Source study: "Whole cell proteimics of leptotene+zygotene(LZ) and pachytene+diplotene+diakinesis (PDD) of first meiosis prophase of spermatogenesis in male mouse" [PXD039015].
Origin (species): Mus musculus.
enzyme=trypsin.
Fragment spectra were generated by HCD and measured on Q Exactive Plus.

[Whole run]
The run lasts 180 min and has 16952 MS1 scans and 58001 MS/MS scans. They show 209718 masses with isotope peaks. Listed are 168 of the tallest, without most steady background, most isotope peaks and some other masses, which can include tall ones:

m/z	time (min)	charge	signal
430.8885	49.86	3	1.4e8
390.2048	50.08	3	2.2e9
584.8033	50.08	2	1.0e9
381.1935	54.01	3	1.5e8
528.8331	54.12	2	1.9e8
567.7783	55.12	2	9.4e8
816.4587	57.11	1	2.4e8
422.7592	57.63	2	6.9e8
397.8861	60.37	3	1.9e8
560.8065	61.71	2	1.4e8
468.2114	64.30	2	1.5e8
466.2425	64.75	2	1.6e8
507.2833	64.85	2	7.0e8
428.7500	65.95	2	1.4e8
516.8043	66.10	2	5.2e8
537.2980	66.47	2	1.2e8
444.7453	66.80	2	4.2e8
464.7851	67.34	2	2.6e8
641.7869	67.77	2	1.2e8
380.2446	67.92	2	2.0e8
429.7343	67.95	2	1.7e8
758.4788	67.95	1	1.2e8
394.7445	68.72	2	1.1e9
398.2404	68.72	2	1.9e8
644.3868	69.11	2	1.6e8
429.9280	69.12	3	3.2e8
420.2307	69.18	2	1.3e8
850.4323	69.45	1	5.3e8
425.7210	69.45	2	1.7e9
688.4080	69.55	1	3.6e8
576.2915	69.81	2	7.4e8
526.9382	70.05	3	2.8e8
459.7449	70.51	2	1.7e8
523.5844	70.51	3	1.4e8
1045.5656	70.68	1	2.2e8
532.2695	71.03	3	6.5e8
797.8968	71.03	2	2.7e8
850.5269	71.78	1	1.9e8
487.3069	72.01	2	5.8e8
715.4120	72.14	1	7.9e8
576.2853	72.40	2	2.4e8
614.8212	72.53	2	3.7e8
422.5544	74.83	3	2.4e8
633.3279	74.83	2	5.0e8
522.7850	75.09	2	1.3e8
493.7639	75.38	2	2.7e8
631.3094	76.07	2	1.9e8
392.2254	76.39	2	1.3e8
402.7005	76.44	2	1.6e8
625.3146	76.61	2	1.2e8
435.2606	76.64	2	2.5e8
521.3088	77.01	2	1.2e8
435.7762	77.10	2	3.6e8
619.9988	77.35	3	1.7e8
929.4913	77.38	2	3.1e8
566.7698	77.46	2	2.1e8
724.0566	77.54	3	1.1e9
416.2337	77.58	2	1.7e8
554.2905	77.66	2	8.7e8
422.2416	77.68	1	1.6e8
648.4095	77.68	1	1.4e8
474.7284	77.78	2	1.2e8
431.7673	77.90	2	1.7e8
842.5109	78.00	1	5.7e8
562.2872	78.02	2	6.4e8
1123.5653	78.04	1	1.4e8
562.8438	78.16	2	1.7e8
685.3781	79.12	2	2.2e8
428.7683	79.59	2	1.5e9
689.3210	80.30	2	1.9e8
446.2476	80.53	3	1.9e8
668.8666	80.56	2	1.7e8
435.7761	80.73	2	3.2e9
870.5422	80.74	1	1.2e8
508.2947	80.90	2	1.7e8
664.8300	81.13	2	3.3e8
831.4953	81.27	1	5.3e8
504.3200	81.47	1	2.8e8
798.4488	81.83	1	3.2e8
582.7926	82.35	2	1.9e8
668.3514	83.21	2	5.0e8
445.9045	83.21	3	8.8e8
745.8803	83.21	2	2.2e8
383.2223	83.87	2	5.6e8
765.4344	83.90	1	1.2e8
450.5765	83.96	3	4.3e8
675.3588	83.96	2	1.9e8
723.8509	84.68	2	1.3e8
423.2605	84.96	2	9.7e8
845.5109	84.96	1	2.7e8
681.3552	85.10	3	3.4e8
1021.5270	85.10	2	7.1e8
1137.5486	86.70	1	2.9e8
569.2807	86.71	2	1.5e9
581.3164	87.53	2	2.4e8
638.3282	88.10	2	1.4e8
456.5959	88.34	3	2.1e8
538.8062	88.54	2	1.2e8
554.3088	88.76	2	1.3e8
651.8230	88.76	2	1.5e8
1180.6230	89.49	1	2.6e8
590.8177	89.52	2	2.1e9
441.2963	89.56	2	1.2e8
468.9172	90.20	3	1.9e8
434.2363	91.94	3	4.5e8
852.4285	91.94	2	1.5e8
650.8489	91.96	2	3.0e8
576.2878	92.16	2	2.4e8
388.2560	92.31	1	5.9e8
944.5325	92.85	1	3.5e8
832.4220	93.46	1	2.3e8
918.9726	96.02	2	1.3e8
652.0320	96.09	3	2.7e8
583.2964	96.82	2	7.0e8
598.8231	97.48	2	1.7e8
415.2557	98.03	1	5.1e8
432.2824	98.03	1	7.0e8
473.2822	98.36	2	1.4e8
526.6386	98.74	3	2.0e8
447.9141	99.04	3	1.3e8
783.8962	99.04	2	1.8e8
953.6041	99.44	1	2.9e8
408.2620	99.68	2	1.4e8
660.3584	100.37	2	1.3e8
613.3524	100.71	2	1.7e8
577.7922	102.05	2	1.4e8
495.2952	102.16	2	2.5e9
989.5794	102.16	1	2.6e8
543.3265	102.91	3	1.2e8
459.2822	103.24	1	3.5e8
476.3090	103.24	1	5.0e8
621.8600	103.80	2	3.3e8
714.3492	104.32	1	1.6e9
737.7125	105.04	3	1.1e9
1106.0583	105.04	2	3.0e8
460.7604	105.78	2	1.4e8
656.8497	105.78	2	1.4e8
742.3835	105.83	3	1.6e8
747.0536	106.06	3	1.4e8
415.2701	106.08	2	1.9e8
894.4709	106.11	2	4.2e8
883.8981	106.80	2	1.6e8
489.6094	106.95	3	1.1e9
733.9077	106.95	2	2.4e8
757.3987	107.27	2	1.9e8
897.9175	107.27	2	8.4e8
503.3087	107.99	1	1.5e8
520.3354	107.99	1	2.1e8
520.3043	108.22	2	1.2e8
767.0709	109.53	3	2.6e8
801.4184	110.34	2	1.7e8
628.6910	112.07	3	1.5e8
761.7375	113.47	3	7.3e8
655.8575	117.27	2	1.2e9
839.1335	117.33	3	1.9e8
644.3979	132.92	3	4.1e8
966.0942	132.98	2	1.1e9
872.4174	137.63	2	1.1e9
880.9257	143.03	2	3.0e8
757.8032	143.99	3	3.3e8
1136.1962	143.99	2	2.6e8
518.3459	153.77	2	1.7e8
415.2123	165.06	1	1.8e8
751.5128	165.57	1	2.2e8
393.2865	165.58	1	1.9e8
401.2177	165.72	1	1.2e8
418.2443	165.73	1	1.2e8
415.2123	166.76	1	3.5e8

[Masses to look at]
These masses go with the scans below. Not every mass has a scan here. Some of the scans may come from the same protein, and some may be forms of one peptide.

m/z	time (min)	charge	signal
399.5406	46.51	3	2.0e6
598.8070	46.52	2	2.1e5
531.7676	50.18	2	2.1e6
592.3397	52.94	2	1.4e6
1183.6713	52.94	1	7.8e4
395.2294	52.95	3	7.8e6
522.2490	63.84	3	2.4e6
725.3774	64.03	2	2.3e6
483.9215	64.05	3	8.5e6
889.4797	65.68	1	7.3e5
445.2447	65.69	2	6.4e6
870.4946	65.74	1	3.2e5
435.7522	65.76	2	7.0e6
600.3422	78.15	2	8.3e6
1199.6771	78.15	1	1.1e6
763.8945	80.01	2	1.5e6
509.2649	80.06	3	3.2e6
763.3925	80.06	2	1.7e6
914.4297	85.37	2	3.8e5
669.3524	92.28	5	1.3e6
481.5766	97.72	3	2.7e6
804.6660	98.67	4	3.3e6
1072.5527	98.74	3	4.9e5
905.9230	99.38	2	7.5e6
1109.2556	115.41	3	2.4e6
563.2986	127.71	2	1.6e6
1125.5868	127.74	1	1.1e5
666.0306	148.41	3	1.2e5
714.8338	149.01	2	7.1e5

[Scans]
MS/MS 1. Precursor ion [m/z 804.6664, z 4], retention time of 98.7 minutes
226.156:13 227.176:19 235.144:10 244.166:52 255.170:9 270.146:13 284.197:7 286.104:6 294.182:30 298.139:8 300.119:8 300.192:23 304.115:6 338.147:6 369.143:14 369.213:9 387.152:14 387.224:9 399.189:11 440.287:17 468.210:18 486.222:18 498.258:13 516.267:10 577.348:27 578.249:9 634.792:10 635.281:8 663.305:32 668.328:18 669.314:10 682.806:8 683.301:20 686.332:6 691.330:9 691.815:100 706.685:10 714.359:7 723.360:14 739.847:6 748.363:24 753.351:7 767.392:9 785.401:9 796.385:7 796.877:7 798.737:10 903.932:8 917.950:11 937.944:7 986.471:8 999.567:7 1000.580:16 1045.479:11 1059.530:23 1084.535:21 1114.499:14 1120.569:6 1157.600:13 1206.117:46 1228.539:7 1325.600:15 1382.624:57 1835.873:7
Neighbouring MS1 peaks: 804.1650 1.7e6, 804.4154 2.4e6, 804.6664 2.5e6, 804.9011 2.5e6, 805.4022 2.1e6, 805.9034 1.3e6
Identified fragments:
- 226.16: y2-H2O
- 244.17: y2
- 286.10: int SES-H2O
- 294.18: int VPP
- 300.19: b3
- 304.12: int SES
- 369.14: int EEQ-H2O
- 369.21: b4-H2O
- 387.15: int EEQ
- 387.22: b4
- 440.29: y4
- 498.26: b5-H2O
- 516.27: b5
- 577.35: y5
- 686.33: b7-H2O
- 706.69: y20+++
- 785.40: b8-H2O
- 903.93: y17++
- 1059.53: y20++
- 1157.60: y22++
- 1206.12: y23++
Hits:
#1 SLVSESTVPPVPTLGGKEEQGNSDLDHPVPK selected as M+2, probability 0.90
Protein: Zinc finger CW-type PWWP domain protein 1 (Zcwpw1, Q6IR42)

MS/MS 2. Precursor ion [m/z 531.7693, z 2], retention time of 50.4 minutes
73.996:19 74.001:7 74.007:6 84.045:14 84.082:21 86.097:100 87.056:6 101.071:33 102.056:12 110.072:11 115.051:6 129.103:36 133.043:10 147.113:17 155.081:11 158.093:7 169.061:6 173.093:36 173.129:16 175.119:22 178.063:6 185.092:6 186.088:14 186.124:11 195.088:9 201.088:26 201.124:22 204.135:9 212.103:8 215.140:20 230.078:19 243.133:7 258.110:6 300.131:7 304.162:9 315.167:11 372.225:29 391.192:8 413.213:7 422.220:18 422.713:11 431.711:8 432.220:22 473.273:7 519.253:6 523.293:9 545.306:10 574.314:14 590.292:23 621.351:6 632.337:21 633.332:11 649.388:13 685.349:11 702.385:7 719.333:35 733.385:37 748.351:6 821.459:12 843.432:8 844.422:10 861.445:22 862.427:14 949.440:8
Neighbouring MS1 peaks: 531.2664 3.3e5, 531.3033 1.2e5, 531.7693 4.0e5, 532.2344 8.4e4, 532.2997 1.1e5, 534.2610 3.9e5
Identified fragments:
- 84.05: E-H2O immonium
- 86.10: L/I immonium
- 101.07: Q immonium
- 102.06: E immonium
- 158.09: y1-NH3
- 173.09: a2
- 175.12: y1
- 201.09: b2
- 304.16: y2
- 422.22: y7-H2O++
- 422.71: y7-NH3++
- 432.22: y3
- 545.31: y4
- 632.34: y5
- 733.39: y6
- 843.43: y7-H2O
- 844.42: y7-NH3
- 861.45: y7
Hits:
#1 AEQTSIQER selected as M+1, probability 0.99
Protein: Zinc finger CW-type PWWP domain protein 1 (Zcwpw1, Q6IR42)

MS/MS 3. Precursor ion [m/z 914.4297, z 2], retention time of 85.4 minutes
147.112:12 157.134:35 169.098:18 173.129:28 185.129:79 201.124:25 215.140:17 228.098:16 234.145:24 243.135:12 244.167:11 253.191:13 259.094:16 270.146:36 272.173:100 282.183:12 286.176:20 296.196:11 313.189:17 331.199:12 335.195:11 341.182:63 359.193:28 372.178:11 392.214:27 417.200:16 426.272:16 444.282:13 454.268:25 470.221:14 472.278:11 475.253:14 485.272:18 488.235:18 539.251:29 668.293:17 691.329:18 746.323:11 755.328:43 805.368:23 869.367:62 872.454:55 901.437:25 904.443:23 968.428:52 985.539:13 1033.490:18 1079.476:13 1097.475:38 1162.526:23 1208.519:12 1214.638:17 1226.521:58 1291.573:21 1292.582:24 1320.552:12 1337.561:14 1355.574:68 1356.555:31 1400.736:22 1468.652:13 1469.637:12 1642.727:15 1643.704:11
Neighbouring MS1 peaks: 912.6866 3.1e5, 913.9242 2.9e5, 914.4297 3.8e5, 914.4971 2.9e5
Identified fragments:
- 147.11: y1
- 157.13: a2
- 173.13: int SL-CO
- 185.13: b2
- 201.12: int SL
- 215.14: int LE-CO
- 234.15: y2
- 243.14: int LE
- 244.17: a3
- 259.09: int EE
- 331.20: a4
- 335.20: y3
- 341.18: b4-H2O
- 359.19: b4
- 372.18: int LEE
- 392.21: y4
- 417.20: int SSLE
- 444.28: a5
- 454.27: b5-H2O
- 472.28: b5
- 475.25: y5-CH4SO
- 539.25: y5
- 668.29: y6
- 691.33: y7-CH4SO
- 755.33: y7
- 805.37: y8-CH4SO
- 869.37: y8
- 904.44: y9-CH4SO
- 968.43: y9
- 1079.48: y10-H2O
- 1097.48: y10
- 1162.53: y11-CH4SO
- 1208.52: y11-H2O
- 1226.52: y11
- 1291.57: y12-CH4SO
- 1292.58: y12-CH4SO isotope
- 1337.56: y12-H2O
- 1355.57: y12
- 1468.65: y13
- 1642.73: y15
Hits:
#1 IASSLEEEVNSEM[Oxidation]GTSK selected as M+1, probability 0.99
Protein: Zinc finger CW-type PWWP domain protein 1 (Zcwpw1, Q6IR42)

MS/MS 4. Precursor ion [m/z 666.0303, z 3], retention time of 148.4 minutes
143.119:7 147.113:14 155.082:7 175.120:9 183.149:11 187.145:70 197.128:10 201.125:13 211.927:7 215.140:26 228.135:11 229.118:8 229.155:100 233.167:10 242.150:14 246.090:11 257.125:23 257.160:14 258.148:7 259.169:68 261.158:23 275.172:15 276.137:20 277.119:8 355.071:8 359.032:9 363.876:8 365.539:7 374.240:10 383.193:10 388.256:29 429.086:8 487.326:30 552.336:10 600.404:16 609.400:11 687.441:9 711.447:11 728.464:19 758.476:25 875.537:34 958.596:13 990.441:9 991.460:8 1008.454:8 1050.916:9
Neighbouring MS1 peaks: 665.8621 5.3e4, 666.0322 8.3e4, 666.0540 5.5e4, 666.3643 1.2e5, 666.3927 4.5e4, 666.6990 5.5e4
Identified fragments:
- 147.11: y1
- 187.15: a2
- 197.13: b2-H2O
- 215.14: b2
- 257.16: y2-H2O
- 258.15: y2-NH3
- 275.17: y2
- 388.26: y3
- 487.33: y4
- 600.40: y5
- 711.45: y6-NH3
- 728.46: y6
- 875.54: y7
- 990.44: b9-H2O
- 1008.45: b9
Hits:
#1 TLTSAEFEEIFQIVLQK, probability 0.99
Protein: Zinc finger CW-type PWWP domain protein 1 (Zcwpw1, Q6IR42)
Likely also present: GAQLAAENLGISLASLLLNK, 3+, precursor 666.06. Ions: b3 257.13, y2 261.16, y3 374.24, y6 687.44, y7 758.48, y9 958.60

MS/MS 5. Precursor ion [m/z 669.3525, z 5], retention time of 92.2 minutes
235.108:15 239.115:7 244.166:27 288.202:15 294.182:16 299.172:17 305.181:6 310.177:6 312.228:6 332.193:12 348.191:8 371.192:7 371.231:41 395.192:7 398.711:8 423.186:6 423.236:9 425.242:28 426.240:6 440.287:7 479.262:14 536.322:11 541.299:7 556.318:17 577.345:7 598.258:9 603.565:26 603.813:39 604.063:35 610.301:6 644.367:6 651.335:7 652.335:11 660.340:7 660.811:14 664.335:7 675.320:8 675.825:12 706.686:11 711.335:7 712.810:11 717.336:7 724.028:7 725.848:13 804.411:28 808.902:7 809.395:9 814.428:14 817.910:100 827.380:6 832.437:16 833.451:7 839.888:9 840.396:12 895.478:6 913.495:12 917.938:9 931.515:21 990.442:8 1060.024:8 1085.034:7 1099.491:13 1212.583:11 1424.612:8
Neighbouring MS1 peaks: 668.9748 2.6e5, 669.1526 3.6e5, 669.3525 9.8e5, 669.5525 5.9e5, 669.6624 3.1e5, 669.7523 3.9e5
Identified fragments:
- 244.17: y2
- 440.29: y4
- 577.35: y5
- 644.37: b6
- 706.69: y20+++
- 804.41: y23+++
- 814.43: b8-H2O
- 832.44: b8
- 913.50: b9-H2O
- 931.52: b9
Hits:
#1 KSLVSESTVPPVPTLGGKEEQGNSDLDHPVPK selected as M+1, probability 0.40
#2 KSLVSESTVPPVPTLGGKEEQGN[Deamidated]SDLDHPVPK, probability 0.15
The 1 Da shift has two readings: isotope or deamidation.
Protein: Zinc finger CW-type PWWP domain protein 1 (Zcwpw1, Q6IR42), if the peptide is right

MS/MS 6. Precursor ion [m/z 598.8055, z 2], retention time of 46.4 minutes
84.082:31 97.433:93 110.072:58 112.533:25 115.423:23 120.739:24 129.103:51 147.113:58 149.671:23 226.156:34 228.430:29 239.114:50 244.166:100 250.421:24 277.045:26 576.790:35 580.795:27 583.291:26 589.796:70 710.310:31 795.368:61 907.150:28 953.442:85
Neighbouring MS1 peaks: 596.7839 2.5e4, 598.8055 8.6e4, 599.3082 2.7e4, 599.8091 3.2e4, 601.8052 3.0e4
Identified fragments:
- 84.08: K-NH3 immonium
- 129.10: y1-H2O
- 147.11: y1
- 226.16: y2-H2O
- 244.17: y2
- 583.29: b7
- 589.80: parent-H2O++
- 795.37: b9
- 953.44: b11
Hits:
#1 SRGPAGGPDGTPK, probability 0.90
Protein: Zinc finger CW-type PWWP domain protein 1 (Zcwpw1, Q6IR42)

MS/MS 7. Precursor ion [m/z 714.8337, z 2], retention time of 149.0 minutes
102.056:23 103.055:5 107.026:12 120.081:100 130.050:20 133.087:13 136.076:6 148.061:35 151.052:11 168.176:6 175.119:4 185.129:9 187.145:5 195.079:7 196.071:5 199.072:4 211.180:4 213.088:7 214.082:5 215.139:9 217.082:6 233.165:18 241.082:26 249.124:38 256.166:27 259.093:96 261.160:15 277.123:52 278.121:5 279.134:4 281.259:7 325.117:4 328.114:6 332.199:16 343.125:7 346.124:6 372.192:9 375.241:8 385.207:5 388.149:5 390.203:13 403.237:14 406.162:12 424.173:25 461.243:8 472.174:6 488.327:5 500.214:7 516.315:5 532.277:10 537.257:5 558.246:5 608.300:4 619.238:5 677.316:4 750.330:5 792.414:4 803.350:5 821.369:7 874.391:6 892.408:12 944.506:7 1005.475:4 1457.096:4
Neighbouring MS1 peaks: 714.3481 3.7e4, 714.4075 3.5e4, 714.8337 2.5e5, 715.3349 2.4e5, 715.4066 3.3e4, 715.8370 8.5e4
Identified fragments:
- 102.06: E immonium
- 120.08: F immonium
- 130.05: y1-H2O
- 148.06: y1
- 185.13: int LA
- 199.07: int SE-H2O
- 214.08: b3-H2O
- 217.08: int SE
- 233.17: int FL-CO
- 256.17: int LAA
- 259.09: y2-H2O
- 261.16: int FL
- 328.11: int SEE-H2O
- 332.20: int FLA
- 343.13: b4-H2O
- 346.12: int SEE
- 372.19: int EFL-H2O
- 390.20: int EFL
- 403.24: int FLAA
- 406.16: y3-H2O
- 424.17: y3
- 461.24: int EFLA
- 537.26: y4
- 608.30: y5
- 619.24: b6-H2O
- 750.33: b7
- 792.41: y7
- 821.37: b8
- 874.39: b9-H2O
- 892.41: b9
Hits:
#1 GSSEEFLAALFEE, probability 0.98
Protein: Zinc finger CW-type PWWP domain protein 1 (Zcwpw1, Q6IR42)

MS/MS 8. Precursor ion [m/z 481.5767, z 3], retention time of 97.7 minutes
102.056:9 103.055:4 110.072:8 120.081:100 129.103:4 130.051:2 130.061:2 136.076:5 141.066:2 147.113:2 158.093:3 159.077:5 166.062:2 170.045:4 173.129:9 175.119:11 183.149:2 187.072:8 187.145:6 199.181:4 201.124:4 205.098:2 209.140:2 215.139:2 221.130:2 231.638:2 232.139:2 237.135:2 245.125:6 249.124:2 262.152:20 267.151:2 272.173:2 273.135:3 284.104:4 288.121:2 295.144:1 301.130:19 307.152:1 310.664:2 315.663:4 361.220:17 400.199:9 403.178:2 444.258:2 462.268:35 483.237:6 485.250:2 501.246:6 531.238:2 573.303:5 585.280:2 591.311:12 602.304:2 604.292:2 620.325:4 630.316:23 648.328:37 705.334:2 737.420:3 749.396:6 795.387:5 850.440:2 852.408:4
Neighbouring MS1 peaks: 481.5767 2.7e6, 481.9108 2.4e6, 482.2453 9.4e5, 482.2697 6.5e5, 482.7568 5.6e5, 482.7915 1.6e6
Identified fragments:
- 102.06: E immonium
- 110.07: H immonium
- 120.08: F immonium
- 136.08: Y immonium
- 158.09: y1-NH3
- 159.08: int GE-CO
- 173.13: int VT-CO
- 175.12: y1
- 187.07: int GE
- 201.12: int VT
- 205.10: int FG
- 209.14: int HV-CO
- 221.13: int TF-CO
- 231.64: y4++
- 237.14: int HV
- 245.13: y2-NH3
- 249.12: int TF
- 262.15: y2
- 267.15: int FF-CO
- 273.14: a2
- 288.12: int GET
- 295.14: int FF
- 301.13: b2
- 315.66: y6-H2O++
- 361.22: y3
- 400.20: b3
- 444.26: y4-H2O
- 462.27: y4
- 483.24: b4-H2O
- 485.25: int HVTF
- 501.25: b4
- 573.30: y5-H2O
- 591.31: y5
- 630.32: y6-H2O
- 648.33: y6
- 795.39: b6
- 852.41: b7
Hits:
#1 YHVTFFGETVSR, probability 0.99
Protein: Zinc finger CW-type PWWP domain protein 1 (Zcwpw1, Q6IR42)

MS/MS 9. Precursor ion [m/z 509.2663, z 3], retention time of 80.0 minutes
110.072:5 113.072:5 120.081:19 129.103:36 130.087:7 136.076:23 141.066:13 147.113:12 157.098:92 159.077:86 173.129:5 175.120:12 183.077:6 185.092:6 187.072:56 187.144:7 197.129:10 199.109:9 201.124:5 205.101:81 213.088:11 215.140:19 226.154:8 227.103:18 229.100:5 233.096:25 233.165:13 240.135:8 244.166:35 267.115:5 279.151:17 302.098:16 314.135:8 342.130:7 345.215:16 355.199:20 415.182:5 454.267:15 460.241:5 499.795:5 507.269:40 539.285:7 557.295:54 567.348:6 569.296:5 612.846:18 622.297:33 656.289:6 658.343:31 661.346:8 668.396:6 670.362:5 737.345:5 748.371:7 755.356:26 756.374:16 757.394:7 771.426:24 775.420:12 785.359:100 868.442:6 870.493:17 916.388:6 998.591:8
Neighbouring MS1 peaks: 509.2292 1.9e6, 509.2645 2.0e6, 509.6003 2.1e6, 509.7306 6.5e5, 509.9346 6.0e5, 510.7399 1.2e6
Identified fragments:
- 129.10: y1-H2O
- 130.09: y1-NH3
- 147.11: y1
- 159.08: a2
- 187.07: b2
- 226.15: y2-H2O
- 244.17: y2
- 279.15: y5++
- 302.10: b3
- 314.14: int TPD
- 342.13: int DPE
- 345.22: y3
- 355.20: int PEK
- 415.18: int TPDT
- 454.27: int PEKV
- 460.24: y4
- 499.80: y9++
- 539.29: y5-H2O
- 557.30: y5
- 567.35: int PEKVI
- 612.85: y11++
- 656.29: b6
- 658.34: y6
- 668.40: int PEKVIT
- 670.36: y12++
- 737.35: b7-H2O
- 755.36: b7
- 771.43: y7
- 868.44: b8
- 870.49: y8
- 998.59: y9
Hits:
#1 DADPEKVITPDTPK, probability 0.99
Protein: Zinc finger CW-type PWWP domain protein 1 (Zcwpw1, Q6IR42)

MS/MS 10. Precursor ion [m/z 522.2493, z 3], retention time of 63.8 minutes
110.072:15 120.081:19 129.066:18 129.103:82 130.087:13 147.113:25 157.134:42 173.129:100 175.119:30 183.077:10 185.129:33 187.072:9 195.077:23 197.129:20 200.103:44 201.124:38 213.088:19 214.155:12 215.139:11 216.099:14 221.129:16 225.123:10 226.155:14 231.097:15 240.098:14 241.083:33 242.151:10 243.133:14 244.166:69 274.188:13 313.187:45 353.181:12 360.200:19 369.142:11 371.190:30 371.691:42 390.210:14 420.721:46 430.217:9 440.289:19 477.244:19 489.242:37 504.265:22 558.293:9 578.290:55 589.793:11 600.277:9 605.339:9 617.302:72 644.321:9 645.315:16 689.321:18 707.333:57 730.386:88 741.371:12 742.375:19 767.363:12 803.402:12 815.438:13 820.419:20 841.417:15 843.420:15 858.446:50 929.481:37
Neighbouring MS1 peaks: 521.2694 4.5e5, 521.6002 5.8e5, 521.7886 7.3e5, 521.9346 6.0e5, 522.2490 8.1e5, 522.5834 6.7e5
Identified fragments:
- 110.07: H immonium
- 129.10: y1-H2O
- 130.09: y1-NH3
- 147.11: y1
- 226.16: y2-H2O
- 231.10: a2
- 241.08: b2-H2O
- 244.17: y2
- 369.14: b3-H2O
- 440.29: y4
- 504.27: y9++
- 589.79: y11++
- 645.32: y12-NH3++
Hits:
#1 EEQGNSDLDHPVPK, probability 0.90
Protein: Zinc finger CW-type PWWP domain protein 1 (Zcwpw1, Q6IR42)

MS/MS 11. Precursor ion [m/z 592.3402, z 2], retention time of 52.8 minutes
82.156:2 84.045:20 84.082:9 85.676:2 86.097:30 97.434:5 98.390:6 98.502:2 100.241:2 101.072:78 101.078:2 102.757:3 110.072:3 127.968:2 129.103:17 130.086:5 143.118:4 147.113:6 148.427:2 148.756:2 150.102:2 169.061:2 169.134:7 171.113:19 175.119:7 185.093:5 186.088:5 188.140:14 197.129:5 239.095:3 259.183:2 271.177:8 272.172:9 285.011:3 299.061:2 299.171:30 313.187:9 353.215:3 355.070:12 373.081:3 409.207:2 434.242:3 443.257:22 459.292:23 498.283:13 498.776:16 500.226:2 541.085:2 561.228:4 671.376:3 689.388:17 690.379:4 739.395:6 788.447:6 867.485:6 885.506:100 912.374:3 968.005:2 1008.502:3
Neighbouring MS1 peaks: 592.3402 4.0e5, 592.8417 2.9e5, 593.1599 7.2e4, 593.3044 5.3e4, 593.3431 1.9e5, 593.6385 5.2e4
Identified fragments:
- 84.05: E-H2O immonium
- 84.08: K-NH3 immonium
- 86.10: L/I immonium
- 101.07: Q immonium
- 129.10: y1-H2O
- 130.09: y1-NH3
- 143.12: a2
- 147.11: y1
- 169.13: int PV-CO
- 171.11: b2
- 185.09: int PS
- 186.09: int GQ
- 197.13: int PV
- 271.18: a3
- 299.17: b3
- 313.19: int PSK
- 443.26: y8++
- 459.29: y4
- 498.28: y9-H2O++
- 498.78: y9-NH3++
- 671.38: y6-H2O
- 689.39: y6
- 788.45: y7
- 885.51: y8
Hits:
#1 LGQPVTEPSKK, probability 0.99
Protein: Zinc finger CW-type PWWP domain protein 1 (Zcwpw1, Q6IR42)

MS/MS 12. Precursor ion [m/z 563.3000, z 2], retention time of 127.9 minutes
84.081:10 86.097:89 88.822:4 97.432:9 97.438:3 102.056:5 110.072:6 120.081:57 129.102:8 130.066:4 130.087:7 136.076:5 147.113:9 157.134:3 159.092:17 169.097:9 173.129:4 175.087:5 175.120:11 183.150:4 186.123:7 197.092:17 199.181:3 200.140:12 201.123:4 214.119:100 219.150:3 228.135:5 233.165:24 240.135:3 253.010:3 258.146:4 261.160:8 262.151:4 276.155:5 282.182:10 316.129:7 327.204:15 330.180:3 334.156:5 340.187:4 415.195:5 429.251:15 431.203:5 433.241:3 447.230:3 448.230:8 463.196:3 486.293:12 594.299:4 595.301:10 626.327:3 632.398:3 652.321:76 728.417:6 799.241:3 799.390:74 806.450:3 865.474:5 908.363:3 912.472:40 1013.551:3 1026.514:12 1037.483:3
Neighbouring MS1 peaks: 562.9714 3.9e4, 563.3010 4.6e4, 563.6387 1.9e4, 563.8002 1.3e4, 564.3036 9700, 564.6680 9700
Identified fragments:
- 86.10: L/I immonium
- 120.08: F immonium
- 159.09: W immonium
- 175.12: y1
- 186.12: a2
- 197.09: b2-NH3
- 200.14: int NL-CO
- 214.12: b2
- 228.14: int NL
- 233.17: int LF-CO
- 261.16: int LF
- 262.15: y2
- 327.20: b3
- 334.16: int FW
- 431.20: y3-NH3
- 448.23: y3
- 595.30: y4
- 652.32: y5
- 799.39: y6
- 912.47: y7
- 1026.51: y8
Hits:
#1 VNLFGFWSR, probability 0.99
Protein: Zinc finger CW-type PWWP domain protein 1 (Zcwpw1, Q6IR42)

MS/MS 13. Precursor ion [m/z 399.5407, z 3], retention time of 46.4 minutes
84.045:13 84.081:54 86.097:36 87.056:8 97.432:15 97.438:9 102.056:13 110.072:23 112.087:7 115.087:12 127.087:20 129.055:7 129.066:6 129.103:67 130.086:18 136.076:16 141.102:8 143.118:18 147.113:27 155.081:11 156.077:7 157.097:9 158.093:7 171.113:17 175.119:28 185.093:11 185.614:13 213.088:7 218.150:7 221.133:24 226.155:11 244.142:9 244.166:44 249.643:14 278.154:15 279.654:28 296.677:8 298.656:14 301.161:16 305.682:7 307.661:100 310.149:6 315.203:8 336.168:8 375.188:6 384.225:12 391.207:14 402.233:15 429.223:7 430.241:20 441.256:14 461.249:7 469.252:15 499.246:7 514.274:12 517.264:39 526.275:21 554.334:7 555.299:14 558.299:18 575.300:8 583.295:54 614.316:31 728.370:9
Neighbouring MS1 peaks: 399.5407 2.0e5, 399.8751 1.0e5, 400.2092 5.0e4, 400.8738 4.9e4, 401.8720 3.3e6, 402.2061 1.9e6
The same neutral mass as scan 6, in a different charge state and at about the same time. Shared peaks include scan 6's b7, y1 and y2.
Identified fragments:
- 84.08: K-NH3 immonium
- 112.09: R-NH3 immonium
- 129.10: y1-H2O
- 130.09: y1-NH3
- 147.11: y1
- 226.16: y2-H2O
- 244.14: b2
- 244.17: y2
- 298.66: y6-H2O++
- 301.16: b3
- 307.66: y6++
- 336.17: y7++
- 384.23: y4-H2O
- 402.23: y4
- 441.26: a5
- 469.25: b5
- 499.25: y5-H2O
- 517.26: y5
- 526.28: b6
- 555.30: y12++
- 583.30: b7
- 614.32: y6
- 728.37: y8
Hits:
#1 SRGPAGGPDGTPK, probability 0.99
Protein: Zinc finger CW-type PWWP domain protein 1 (Zcwpw1, Q6IR42)

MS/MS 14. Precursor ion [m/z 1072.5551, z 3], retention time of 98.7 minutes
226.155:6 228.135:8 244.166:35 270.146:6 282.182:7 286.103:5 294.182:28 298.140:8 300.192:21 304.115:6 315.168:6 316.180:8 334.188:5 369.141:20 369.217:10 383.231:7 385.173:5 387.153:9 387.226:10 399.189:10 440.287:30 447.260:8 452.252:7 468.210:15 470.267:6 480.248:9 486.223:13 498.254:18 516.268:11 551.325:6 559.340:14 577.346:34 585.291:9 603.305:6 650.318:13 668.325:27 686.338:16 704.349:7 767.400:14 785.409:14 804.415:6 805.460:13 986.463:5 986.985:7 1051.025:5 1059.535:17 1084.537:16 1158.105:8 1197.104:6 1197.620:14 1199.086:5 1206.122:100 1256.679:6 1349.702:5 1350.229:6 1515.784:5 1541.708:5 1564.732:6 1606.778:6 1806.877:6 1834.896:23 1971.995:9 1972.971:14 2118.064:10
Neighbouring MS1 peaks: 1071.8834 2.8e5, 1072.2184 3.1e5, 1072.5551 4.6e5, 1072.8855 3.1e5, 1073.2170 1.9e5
Identified fragments:
- 226.16: y2-H2O
- 228.14: int LGG
- 244.17: y2
- 282.18: b3-H2O
- 286.10: int SES-H2O
- 294.18: int VPP
- 300.19: b3
- 304.12: int SES
- 315.17: int GKE
- 334.19: int HPV
- 369.14: int EEQ-H2O
- 369.22: b4-H2O
- 387.15: int EEQ
- 387.23: b4
- 440.29: y4
- 498.25: b5-H2O
- 516.27: b5
- 577.35: y5
- 585.29: b6-H2O
- 603.31: b6
- 686.34: b7-H2O
- 704.35: b7
- 785.41: b8-H2O
- 805.46: y7
- 1051.03: y20-NH3++
- 1059.54: y20++
- 1197.10: y23-H2O++
- 1197.62: y23-NH3++
- 1206.12: y23++
- 1349.70: y26++
- 1564.73: y14
- 1806.88: y17
- 2118.06: y20
Hits:
#1 SLVSESTVPPVPTLGGKEEQGNSDLDHPVPK selected as M+2, probability 0.90
Protein: Zinc finger CW-type PWWP domain protein 1 (Zcwpw1, Q6IR42)

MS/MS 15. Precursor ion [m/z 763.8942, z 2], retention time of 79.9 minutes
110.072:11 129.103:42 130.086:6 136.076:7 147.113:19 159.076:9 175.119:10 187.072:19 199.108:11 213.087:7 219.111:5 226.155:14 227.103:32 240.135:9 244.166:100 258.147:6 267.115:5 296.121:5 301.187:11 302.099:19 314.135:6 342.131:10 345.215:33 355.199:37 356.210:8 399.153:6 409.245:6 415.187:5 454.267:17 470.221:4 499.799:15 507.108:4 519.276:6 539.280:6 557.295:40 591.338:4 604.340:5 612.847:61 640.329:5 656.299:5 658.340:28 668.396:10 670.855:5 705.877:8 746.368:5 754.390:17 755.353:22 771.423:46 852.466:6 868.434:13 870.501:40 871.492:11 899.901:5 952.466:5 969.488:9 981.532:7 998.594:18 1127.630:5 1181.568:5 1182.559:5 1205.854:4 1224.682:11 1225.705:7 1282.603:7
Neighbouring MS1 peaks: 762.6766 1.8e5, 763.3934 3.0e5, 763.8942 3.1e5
Identified fragments:
- 129.10: y1-H2O
- 130.09: y1-NH3
- 147.11: y1
- 159.08: a2
- 187.07: b2
- 199.11: int TP
- 213.09: int DP
- 226.16: y2-H2O
- 227.10: int PE
- 240.14: int EK-H2O
- 244.17: y2
- 258.15: int EK
- 302.10: b3
- 314.14: int TPD
- 342.13: int DPE
- 345.22: y3
- 355.20: int PEK
- 399.15: b4
- 454.27: int PEKV
- 499.80: y9++
- 539.28: y5-H2O
- 557.30: y5
- 604.34: y11-NH3++
- 612.85: y11++
- 640.33: y6-H2O
- 656.30: b6
- 658.34: y6
- 668.40: int PEKVIT
- 705.88: y13++
- 754.39: parent-H2O++
- 755.35: b7
- 771.42: y7
- 868.43: b8
- 870.50: y8
- 952.47: b9-NH3
- 969.49: b9
- 998.59: y9
- 1127.63: y10
- 1181.57: b11
- 1224.68: y11
- 1282.60: b12
Hits:
#1 DADPEKVITPDTPK selected as M+1, probability 0.99
Protein: Zinc finger CW-type PWWP domain protein 1 (Zcwpw1, Q6IR42)

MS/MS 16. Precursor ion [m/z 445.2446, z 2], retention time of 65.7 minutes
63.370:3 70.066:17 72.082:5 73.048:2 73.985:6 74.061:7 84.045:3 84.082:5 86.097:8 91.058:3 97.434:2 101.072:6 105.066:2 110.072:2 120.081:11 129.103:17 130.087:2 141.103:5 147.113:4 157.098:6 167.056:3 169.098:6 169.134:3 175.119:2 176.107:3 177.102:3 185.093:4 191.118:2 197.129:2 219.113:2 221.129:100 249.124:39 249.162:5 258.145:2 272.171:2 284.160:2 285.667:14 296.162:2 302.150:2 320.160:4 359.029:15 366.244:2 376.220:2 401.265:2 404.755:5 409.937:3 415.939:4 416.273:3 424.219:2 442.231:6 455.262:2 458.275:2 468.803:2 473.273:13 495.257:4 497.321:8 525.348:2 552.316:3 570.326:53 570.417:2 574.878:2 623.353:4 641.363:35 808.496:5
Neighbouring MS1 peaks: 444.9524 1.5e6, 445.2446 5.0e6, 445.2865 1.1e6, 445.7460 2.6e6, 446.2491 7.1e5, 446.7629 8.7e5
Identified fragments:
- 70.07: P immonium
- 74.06: a1
- 84.05: Q-NH3 immonium
- 84.08: K-NH3 immonium
- 101.07: Q immonium
- 120.08: F immonium
- 129.10: y1-H2O
- 130.09: y1-NH3
- 141.10: int AP-CO
- 147.11: y1
- 169.10: int AP
- 191.12: int FA-CO
- 219.11: int FA
- 221.13: a2
- 249.12: b2
- 258.15: y2-NH3
- 285.67: y5++
- 296.16: int PPT
- 302.15: b3-H2O
- 320.16: b3
- 376.22: y3
- 424.22: int PPTQ
- 455.26: y4-H2O
- 473.27: y4
- 552.32: y5-H2O
- 570.33: y5
- 623.35: y6-H2O
- 641.36: y6
Hits:
#1 TFAPPTQK, probability 0.99
Protein: Zinc finger CW-type PWWP domain protein 1 (Zcwpw1, Q6IR42)

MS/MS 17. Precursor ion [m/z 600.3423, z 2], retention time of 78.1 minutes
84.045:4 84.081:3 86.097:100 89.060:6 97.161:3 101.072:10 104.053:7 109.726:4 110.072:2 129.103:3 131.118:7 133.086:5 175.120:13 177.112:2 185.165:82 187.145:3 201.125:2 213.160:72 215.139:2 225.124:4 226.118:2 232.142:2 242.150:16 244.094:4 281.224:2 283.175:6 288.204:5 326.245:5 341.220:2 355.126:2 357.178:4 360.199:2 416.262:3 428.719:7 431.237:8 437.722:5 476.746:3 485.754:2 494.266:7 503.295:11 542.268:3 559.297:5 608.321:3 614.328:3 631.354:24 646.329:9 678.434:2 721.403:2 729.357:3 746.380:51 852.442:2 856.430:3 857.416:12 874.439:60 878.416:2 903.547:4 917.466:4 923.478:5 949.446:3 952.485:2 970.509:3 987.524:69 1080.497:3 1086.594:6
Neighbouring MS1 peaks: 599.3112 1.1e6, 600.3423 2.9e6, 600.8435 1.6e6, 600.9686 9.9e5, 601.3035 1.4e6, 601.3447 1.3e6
Identified fragments:
- 84.05: Q-NH3 immonium
- 86.10: L/I immonium
- 101.07: Q immonium
- 175.12: y1
- 185.17: a2
- 213.16: b2
- 242.15: int IQ
- 244.09: int QD
- 288.20: y2
- 326.25: b3
- 341.22: int VIQ
- 357.18: int IQD
- 416.26: y3
- 428.72: y7-H2O++
- 437.72: y7++
- 485.75: y8-NH3++
- 494.27: y8++
- 503.30: y4
- 614.33: y5-NH3
- 631.35: y5
- 729.36: y6-NH3
- 746.38: y6
- 856.43: y7-H2O
- 857.42: y7-NH3
- 874.44: y7
- 987.52: y8
- 1086.59: y9
Hits:
#1 IVIQDQSQIR, probability 0.99
Protein: Zinc finger CW-type PWWP domain protein 1 (Zcwpw1, Q6IR42)

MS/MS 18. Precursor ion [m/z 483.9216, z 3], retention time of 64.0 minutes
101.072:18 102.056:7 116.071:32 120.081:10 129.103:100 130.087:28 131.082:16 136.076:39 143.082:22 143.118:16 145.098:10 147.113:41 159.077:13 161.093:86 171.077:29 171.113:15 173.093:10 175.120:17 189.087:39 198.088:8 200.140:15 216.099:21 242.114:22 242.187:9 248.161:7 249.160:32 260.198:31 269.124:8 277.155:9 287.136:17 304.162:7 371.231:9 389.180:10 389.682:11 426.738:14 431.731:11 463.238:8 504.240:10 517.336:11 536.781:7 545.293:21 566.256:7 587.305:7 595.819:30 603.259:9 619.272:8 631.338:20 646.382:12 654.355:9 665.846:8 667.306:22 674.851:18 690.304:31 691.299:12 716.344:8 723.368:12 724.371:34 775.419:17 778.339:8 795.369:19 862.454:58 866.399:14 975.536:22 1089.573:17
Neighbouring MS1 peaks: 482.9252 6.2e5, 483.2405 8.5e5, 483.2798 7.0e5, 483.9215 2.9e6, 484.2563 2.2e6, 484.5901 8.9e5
Identified fragments:
- 102.06: E immonium
- 129.10: y1-H2O
- 130.09: y1-NH3
- 131.08: int SA-CO
- 145.10: int AT-CO
- 147.11: y1
- 159.08: int SA
- 161.09: a2
- 171.08: b2-H2O
- 173.09: int AT
- 189.09: b2
- 198.09: int TN-H2O
- 216.10: int TN
- 242.11: b3-H2O
- 242.19: y2-H2O
- 260.20: y2
- 269.12: int ATN-H2O
- 287.14: int ATN
- 371.23: y3-H2O
- 431.73: y7++
- 517.34: y4
- 536.78: y9-NH3++
- 545.29: y9++
- 587.31: y10-NH3++
- 595.82: y10++
- 631.34: y11++
- 646.38: y5
- 665.85: y12-H2O++
- 674.85: y12++
- 775.42: y6
- 862.45: y7
- 975.54: y8
- 1089.57: y9
Hits:
#1 TSATNLSEEKEIK, probability 0.99
Protein: Zinc finger CW-type PWWP domain protein 1 (Zcwpw1, Q6IR42)

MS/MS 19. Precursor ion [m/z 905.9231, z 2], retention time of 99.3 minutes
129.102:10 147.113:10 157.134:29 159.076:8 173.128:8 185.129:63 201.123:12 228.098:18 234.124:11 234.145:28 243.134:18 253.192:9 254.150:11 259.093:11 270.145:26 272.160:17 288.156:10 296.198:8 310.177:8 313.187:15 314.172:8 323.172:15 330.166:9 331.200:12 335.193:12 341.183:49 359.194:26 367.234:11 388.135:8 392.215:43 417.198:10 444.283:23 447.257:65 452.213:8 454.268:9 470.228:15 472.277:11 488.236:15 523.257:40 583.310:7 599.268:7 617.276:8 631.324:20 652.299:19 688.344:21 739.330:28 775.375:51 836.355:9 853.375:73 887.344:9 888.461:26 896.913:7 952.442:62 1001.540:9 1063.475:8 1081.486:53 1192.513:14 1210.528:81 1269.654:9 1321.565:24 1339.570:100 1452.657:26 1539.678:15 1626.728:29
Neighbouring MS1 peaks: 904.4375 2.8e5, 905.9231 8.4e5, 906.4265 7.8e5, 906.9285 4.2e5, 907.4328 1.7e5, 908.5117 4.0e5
Identified fragments:
- 129.10: y1-H2O
- 147.11: y1
- 157.13: a2
- 159.08: int AS
- 173.13: int SL-CO
- 185.13: b2
- 201.12: int SL
- 234.15: y2
- 243.13: int LE
- 254.15: b3-H2O
- 259.09: int EE
- 270.15: int SSL-H2O
- 272.16: b3
- 288.16: int SSL
- 330.17: int SLE
- 331.20: a4
- 335.19: y3
- 341.18: b4-H2O
- 359.19: b4
- 388.14: int EEE
- 392.22: y4
- 417.20: int SSLE
- 444.28: a5
- 454.27: b5-H2O
- 472.28: b5
- 523.26: y5
- 583.31: b6-H2O
- 652.30: y6
- 739.33: y7
- 836.36: y8-NH3
- 853.38: y8
- 896.91: parent-H2O++
- 952.44: y9
- 1063.48: y10-H2O
- 1081.49: y10
- 1192.51: y11-H2O
- 1210.53: y11
- 1321.57: y12-H2O
- 1339.57: y12
- 1452.66: y13
- 1539.68: y14
- 1626.73: y15
Hits:
#1 IASSLEEEVNSEMGTSK, probability 0.99
Protein: Zinc finger CW-type PWWP domain protein 1 (Zcwpw1, Q6IR42)

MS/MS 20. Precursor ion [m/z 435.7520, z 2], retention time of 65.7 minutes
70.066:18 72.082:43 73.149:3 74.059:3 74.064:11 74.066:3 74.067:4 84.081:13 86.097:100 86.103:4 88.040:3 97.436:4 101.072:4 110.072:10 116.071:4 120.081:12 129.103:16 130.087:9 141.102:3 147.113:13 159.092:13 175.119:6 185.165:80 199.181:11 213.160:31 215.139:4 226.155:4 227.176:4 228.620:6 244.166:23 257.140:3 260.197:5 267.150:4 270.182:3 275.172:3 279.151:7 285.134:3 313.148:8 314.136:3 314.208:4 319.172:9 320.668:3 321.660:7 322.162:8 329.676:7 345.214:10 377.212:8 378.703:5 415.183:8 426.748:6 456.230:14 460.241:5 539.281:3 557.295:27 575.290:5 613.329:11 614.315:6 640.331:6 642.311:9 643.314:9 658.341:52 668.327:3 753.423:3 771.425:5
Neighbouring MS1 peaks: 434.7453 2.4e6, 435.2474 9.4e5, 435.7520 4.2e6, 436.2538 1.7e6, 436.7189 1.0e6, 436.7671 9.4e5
Compared with scan 9, this peptide measures about 655.29 Da lighter. Shared peaks include that scan's y1, y2, y3, y4, y5, y5++, y6 and y7. Shifted by that mass: that scan's b8 to 213.16 (b2 here).
Identified fragments:
- 70.07: P immonium
- 72.08: V immonium
- 74.06: T immonium
- 84.08: K-NH3 immonium
- 86.10: L/I immonium
- 88.04: D immonium
- 129.10: y1-H2O
- 130.09: y1-NH3
- 147.11: y1
- 185.17: a2
- 213.16: b2
- 215.14: int IT
- 226.16: y2-H2O
- 244.17: y2
- 279.15: y5++
- 314.14: int TPD
- 314.21: b3
- 320.67: y6-H2O++
- 329.68: y6++
- 345.21: y3
- 377.21: y7-H2O++
- 415.18: int TPDT
- 426.75: parent-H2O++
- 460.24: y4
- 539.28: y5-H2O
- 557.30: y5
- 640.33: y6-H2O
- 658.34: y6
- 753.42: y7-H2O
- 771.43: y7
Hits:
#1 VITPDTPK, probability 0.99
Protein: Zinc finger CW-type PWWP domain protein 1 (Zcwpw1, Q6IR42)

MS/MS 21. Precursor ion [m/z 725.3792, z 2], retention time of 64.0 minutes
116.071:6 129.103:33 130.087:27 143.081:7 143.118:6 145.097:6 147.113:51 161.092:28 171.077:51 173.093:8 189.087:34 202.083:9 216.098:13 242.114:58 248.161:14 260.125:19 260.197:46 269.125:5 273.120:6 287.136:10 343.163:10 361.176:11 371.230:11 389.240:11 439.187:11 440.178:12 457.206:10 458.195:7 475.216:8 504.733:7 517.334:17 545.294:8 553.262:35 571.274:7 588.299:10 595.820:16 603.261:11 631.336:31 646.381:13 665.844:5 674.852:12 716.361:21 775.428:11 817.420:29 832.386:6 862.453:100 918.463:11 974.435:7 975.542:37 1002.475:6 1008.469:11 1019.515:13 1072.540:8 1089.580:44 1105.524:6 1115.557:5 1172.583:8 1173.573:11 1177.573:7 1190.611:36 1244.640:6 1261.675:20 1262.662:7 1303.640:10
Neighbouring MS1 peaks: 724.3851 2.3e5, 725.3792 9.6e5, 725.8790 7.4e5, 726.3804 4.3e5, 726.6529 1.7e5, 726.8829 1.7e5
Same neutral mass as scan 18, in a different charge state and at about the same time. The peaks in common include that scan's y6, y7, y8, y9, y9++, y10++, y11++ and y12++.
Identified fragments:
- 129.10: y1-H2O
- 130.09: y1-NH3
- 145.10: int AT-CO
- 147.11: y1
- 161.09: a2
- 171.08: b2-H2O
- 173.09: int AT
- 189.09: b2
- 216.10: int TN
- 242.11: b3-H2O
- 260.13: b3
- 260.20: y2
- 269.13: int ATN-H2O
- 287.14: int ATN
- 343.16: b4-H2O
- 361.18: b4
- 371.23: y3-H2O
- 389.24: y3
- 457.21: b5-H2O
- 475.22: b5
- 517.33: y4
- 545.29: y9++
- 571.27: b6-NH3
- 588.30: b6
- 595.82: y10++
- 631.34: y11++
- 646.38: y5
- 665.84: y12-H2O++
- 674.85: y12++
- 775.43: y6
- 862.45: y7
- 975.54: y8
- 1089.58: y9
- 1244.64: y11-NH3
- 1261.68: y11
- 1303.64: b12
Hits:
#1 TSATNLSEEKEIK, probability 0.99
Protein: Zinc finger CW-type PWWP domain protein 1 (Zcwpw1, Q6IR42)

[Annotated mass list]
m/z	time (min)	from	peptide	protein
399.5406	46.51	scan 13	SRGPAGGPDGTPK	Zcwpw1
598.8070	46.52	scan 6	SRGPAGGPDGTPK	Zcwpw1
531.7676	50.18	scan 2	AEQTSIQER selected as M+1	Zcwpw1
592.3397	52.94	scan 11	LGQPVTEPSKK	Zcwpw1
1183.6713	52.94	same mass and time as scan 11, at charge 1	LGQPVTEPSKK	Zcwpw1
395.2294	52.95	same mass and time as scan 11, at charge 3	LGQPVTEPSKK	Zcwpw1
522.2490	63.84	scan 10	EEQGNSDLDHPVPK	Zcwpw1
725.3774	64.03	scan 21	TSATNLSEEKEIK	Zcwpw1
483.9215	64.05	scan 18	TSATNLSEEKEIK	Zcwpw1
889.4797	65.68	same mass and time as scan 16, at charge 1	TFAPPTQK	Zcwpw1
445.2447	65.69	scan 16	TFAPPTQK	Zcwpw1
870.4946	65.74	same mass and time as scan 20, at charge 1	VITPDTPK	Zcwpw1
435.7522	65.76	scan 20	VITPDTPK	Zcwpw1
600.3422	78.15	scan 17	IVIQDQSQIR	Zcwpw1
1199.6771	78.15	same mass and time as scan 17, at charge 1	IVIQDQSQIR	Zcwpw1
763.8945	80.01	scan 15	DADPEKVITPDTPK selected as M+1	Zcwpw1
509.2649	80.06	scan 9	DADPEKVITPDTPK	Zcwpw1
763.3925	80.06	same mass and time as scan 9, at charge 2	DADPEKVITPDTPK	Zcwpw1
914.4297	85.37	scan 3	IASSLEEEVNSEM[Oxidation]GTSK selected as M+1	Zcwpw1
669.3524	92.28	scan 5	KSLVSESTVPPVPTLGGKEEQGNSDLDHPVPK selected as M+1 (only a guess)	Zcwpw1, if the peptide is right
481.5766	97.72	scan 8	YHVTFFGETVSR	Zcwpw1
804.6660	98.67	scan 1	SLVSESTVPPVPTLGGKEEQGNSDLDHPVPK selected as M+2	Zcwpw1
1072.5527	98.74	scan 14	SLVSESTVPPVPTLGGKEEQGNSDLDHPVPK selected as M+2	Zcwpw1
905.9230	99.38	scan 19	IASSLEEEVNSEMGTSK	Zcwpw1
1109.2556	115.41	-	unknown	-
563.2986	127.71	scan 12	VNLFGFWSR	Zcwpw1
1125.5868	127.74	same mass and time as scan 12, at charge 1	VNLFGFWSR	Zcwpw1
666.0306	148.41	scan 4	TLTSAEFEEIFQIVLQK	Zcwpw1
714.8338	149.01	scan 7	GSSEEFLAALFEE	Zcwpw1

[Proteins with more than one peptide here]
- Scans 1, 2, 3, 4, 6, 7, 8, 9, 10, 11, 12, 13, 14, 15, 16, 17, 18, 19, 20 and 21: 15 peptides of Zinc finger CW-type PWWP domain protein 1 (Zcwpw1, Q6IR42). These scans cover residues 18-25, 94-110, 145-186, 222-231, 349-360, 401-418, 480-492, 499-529, 539-551 and 618-630 of its 630 residues. Scan 5 may belong here too.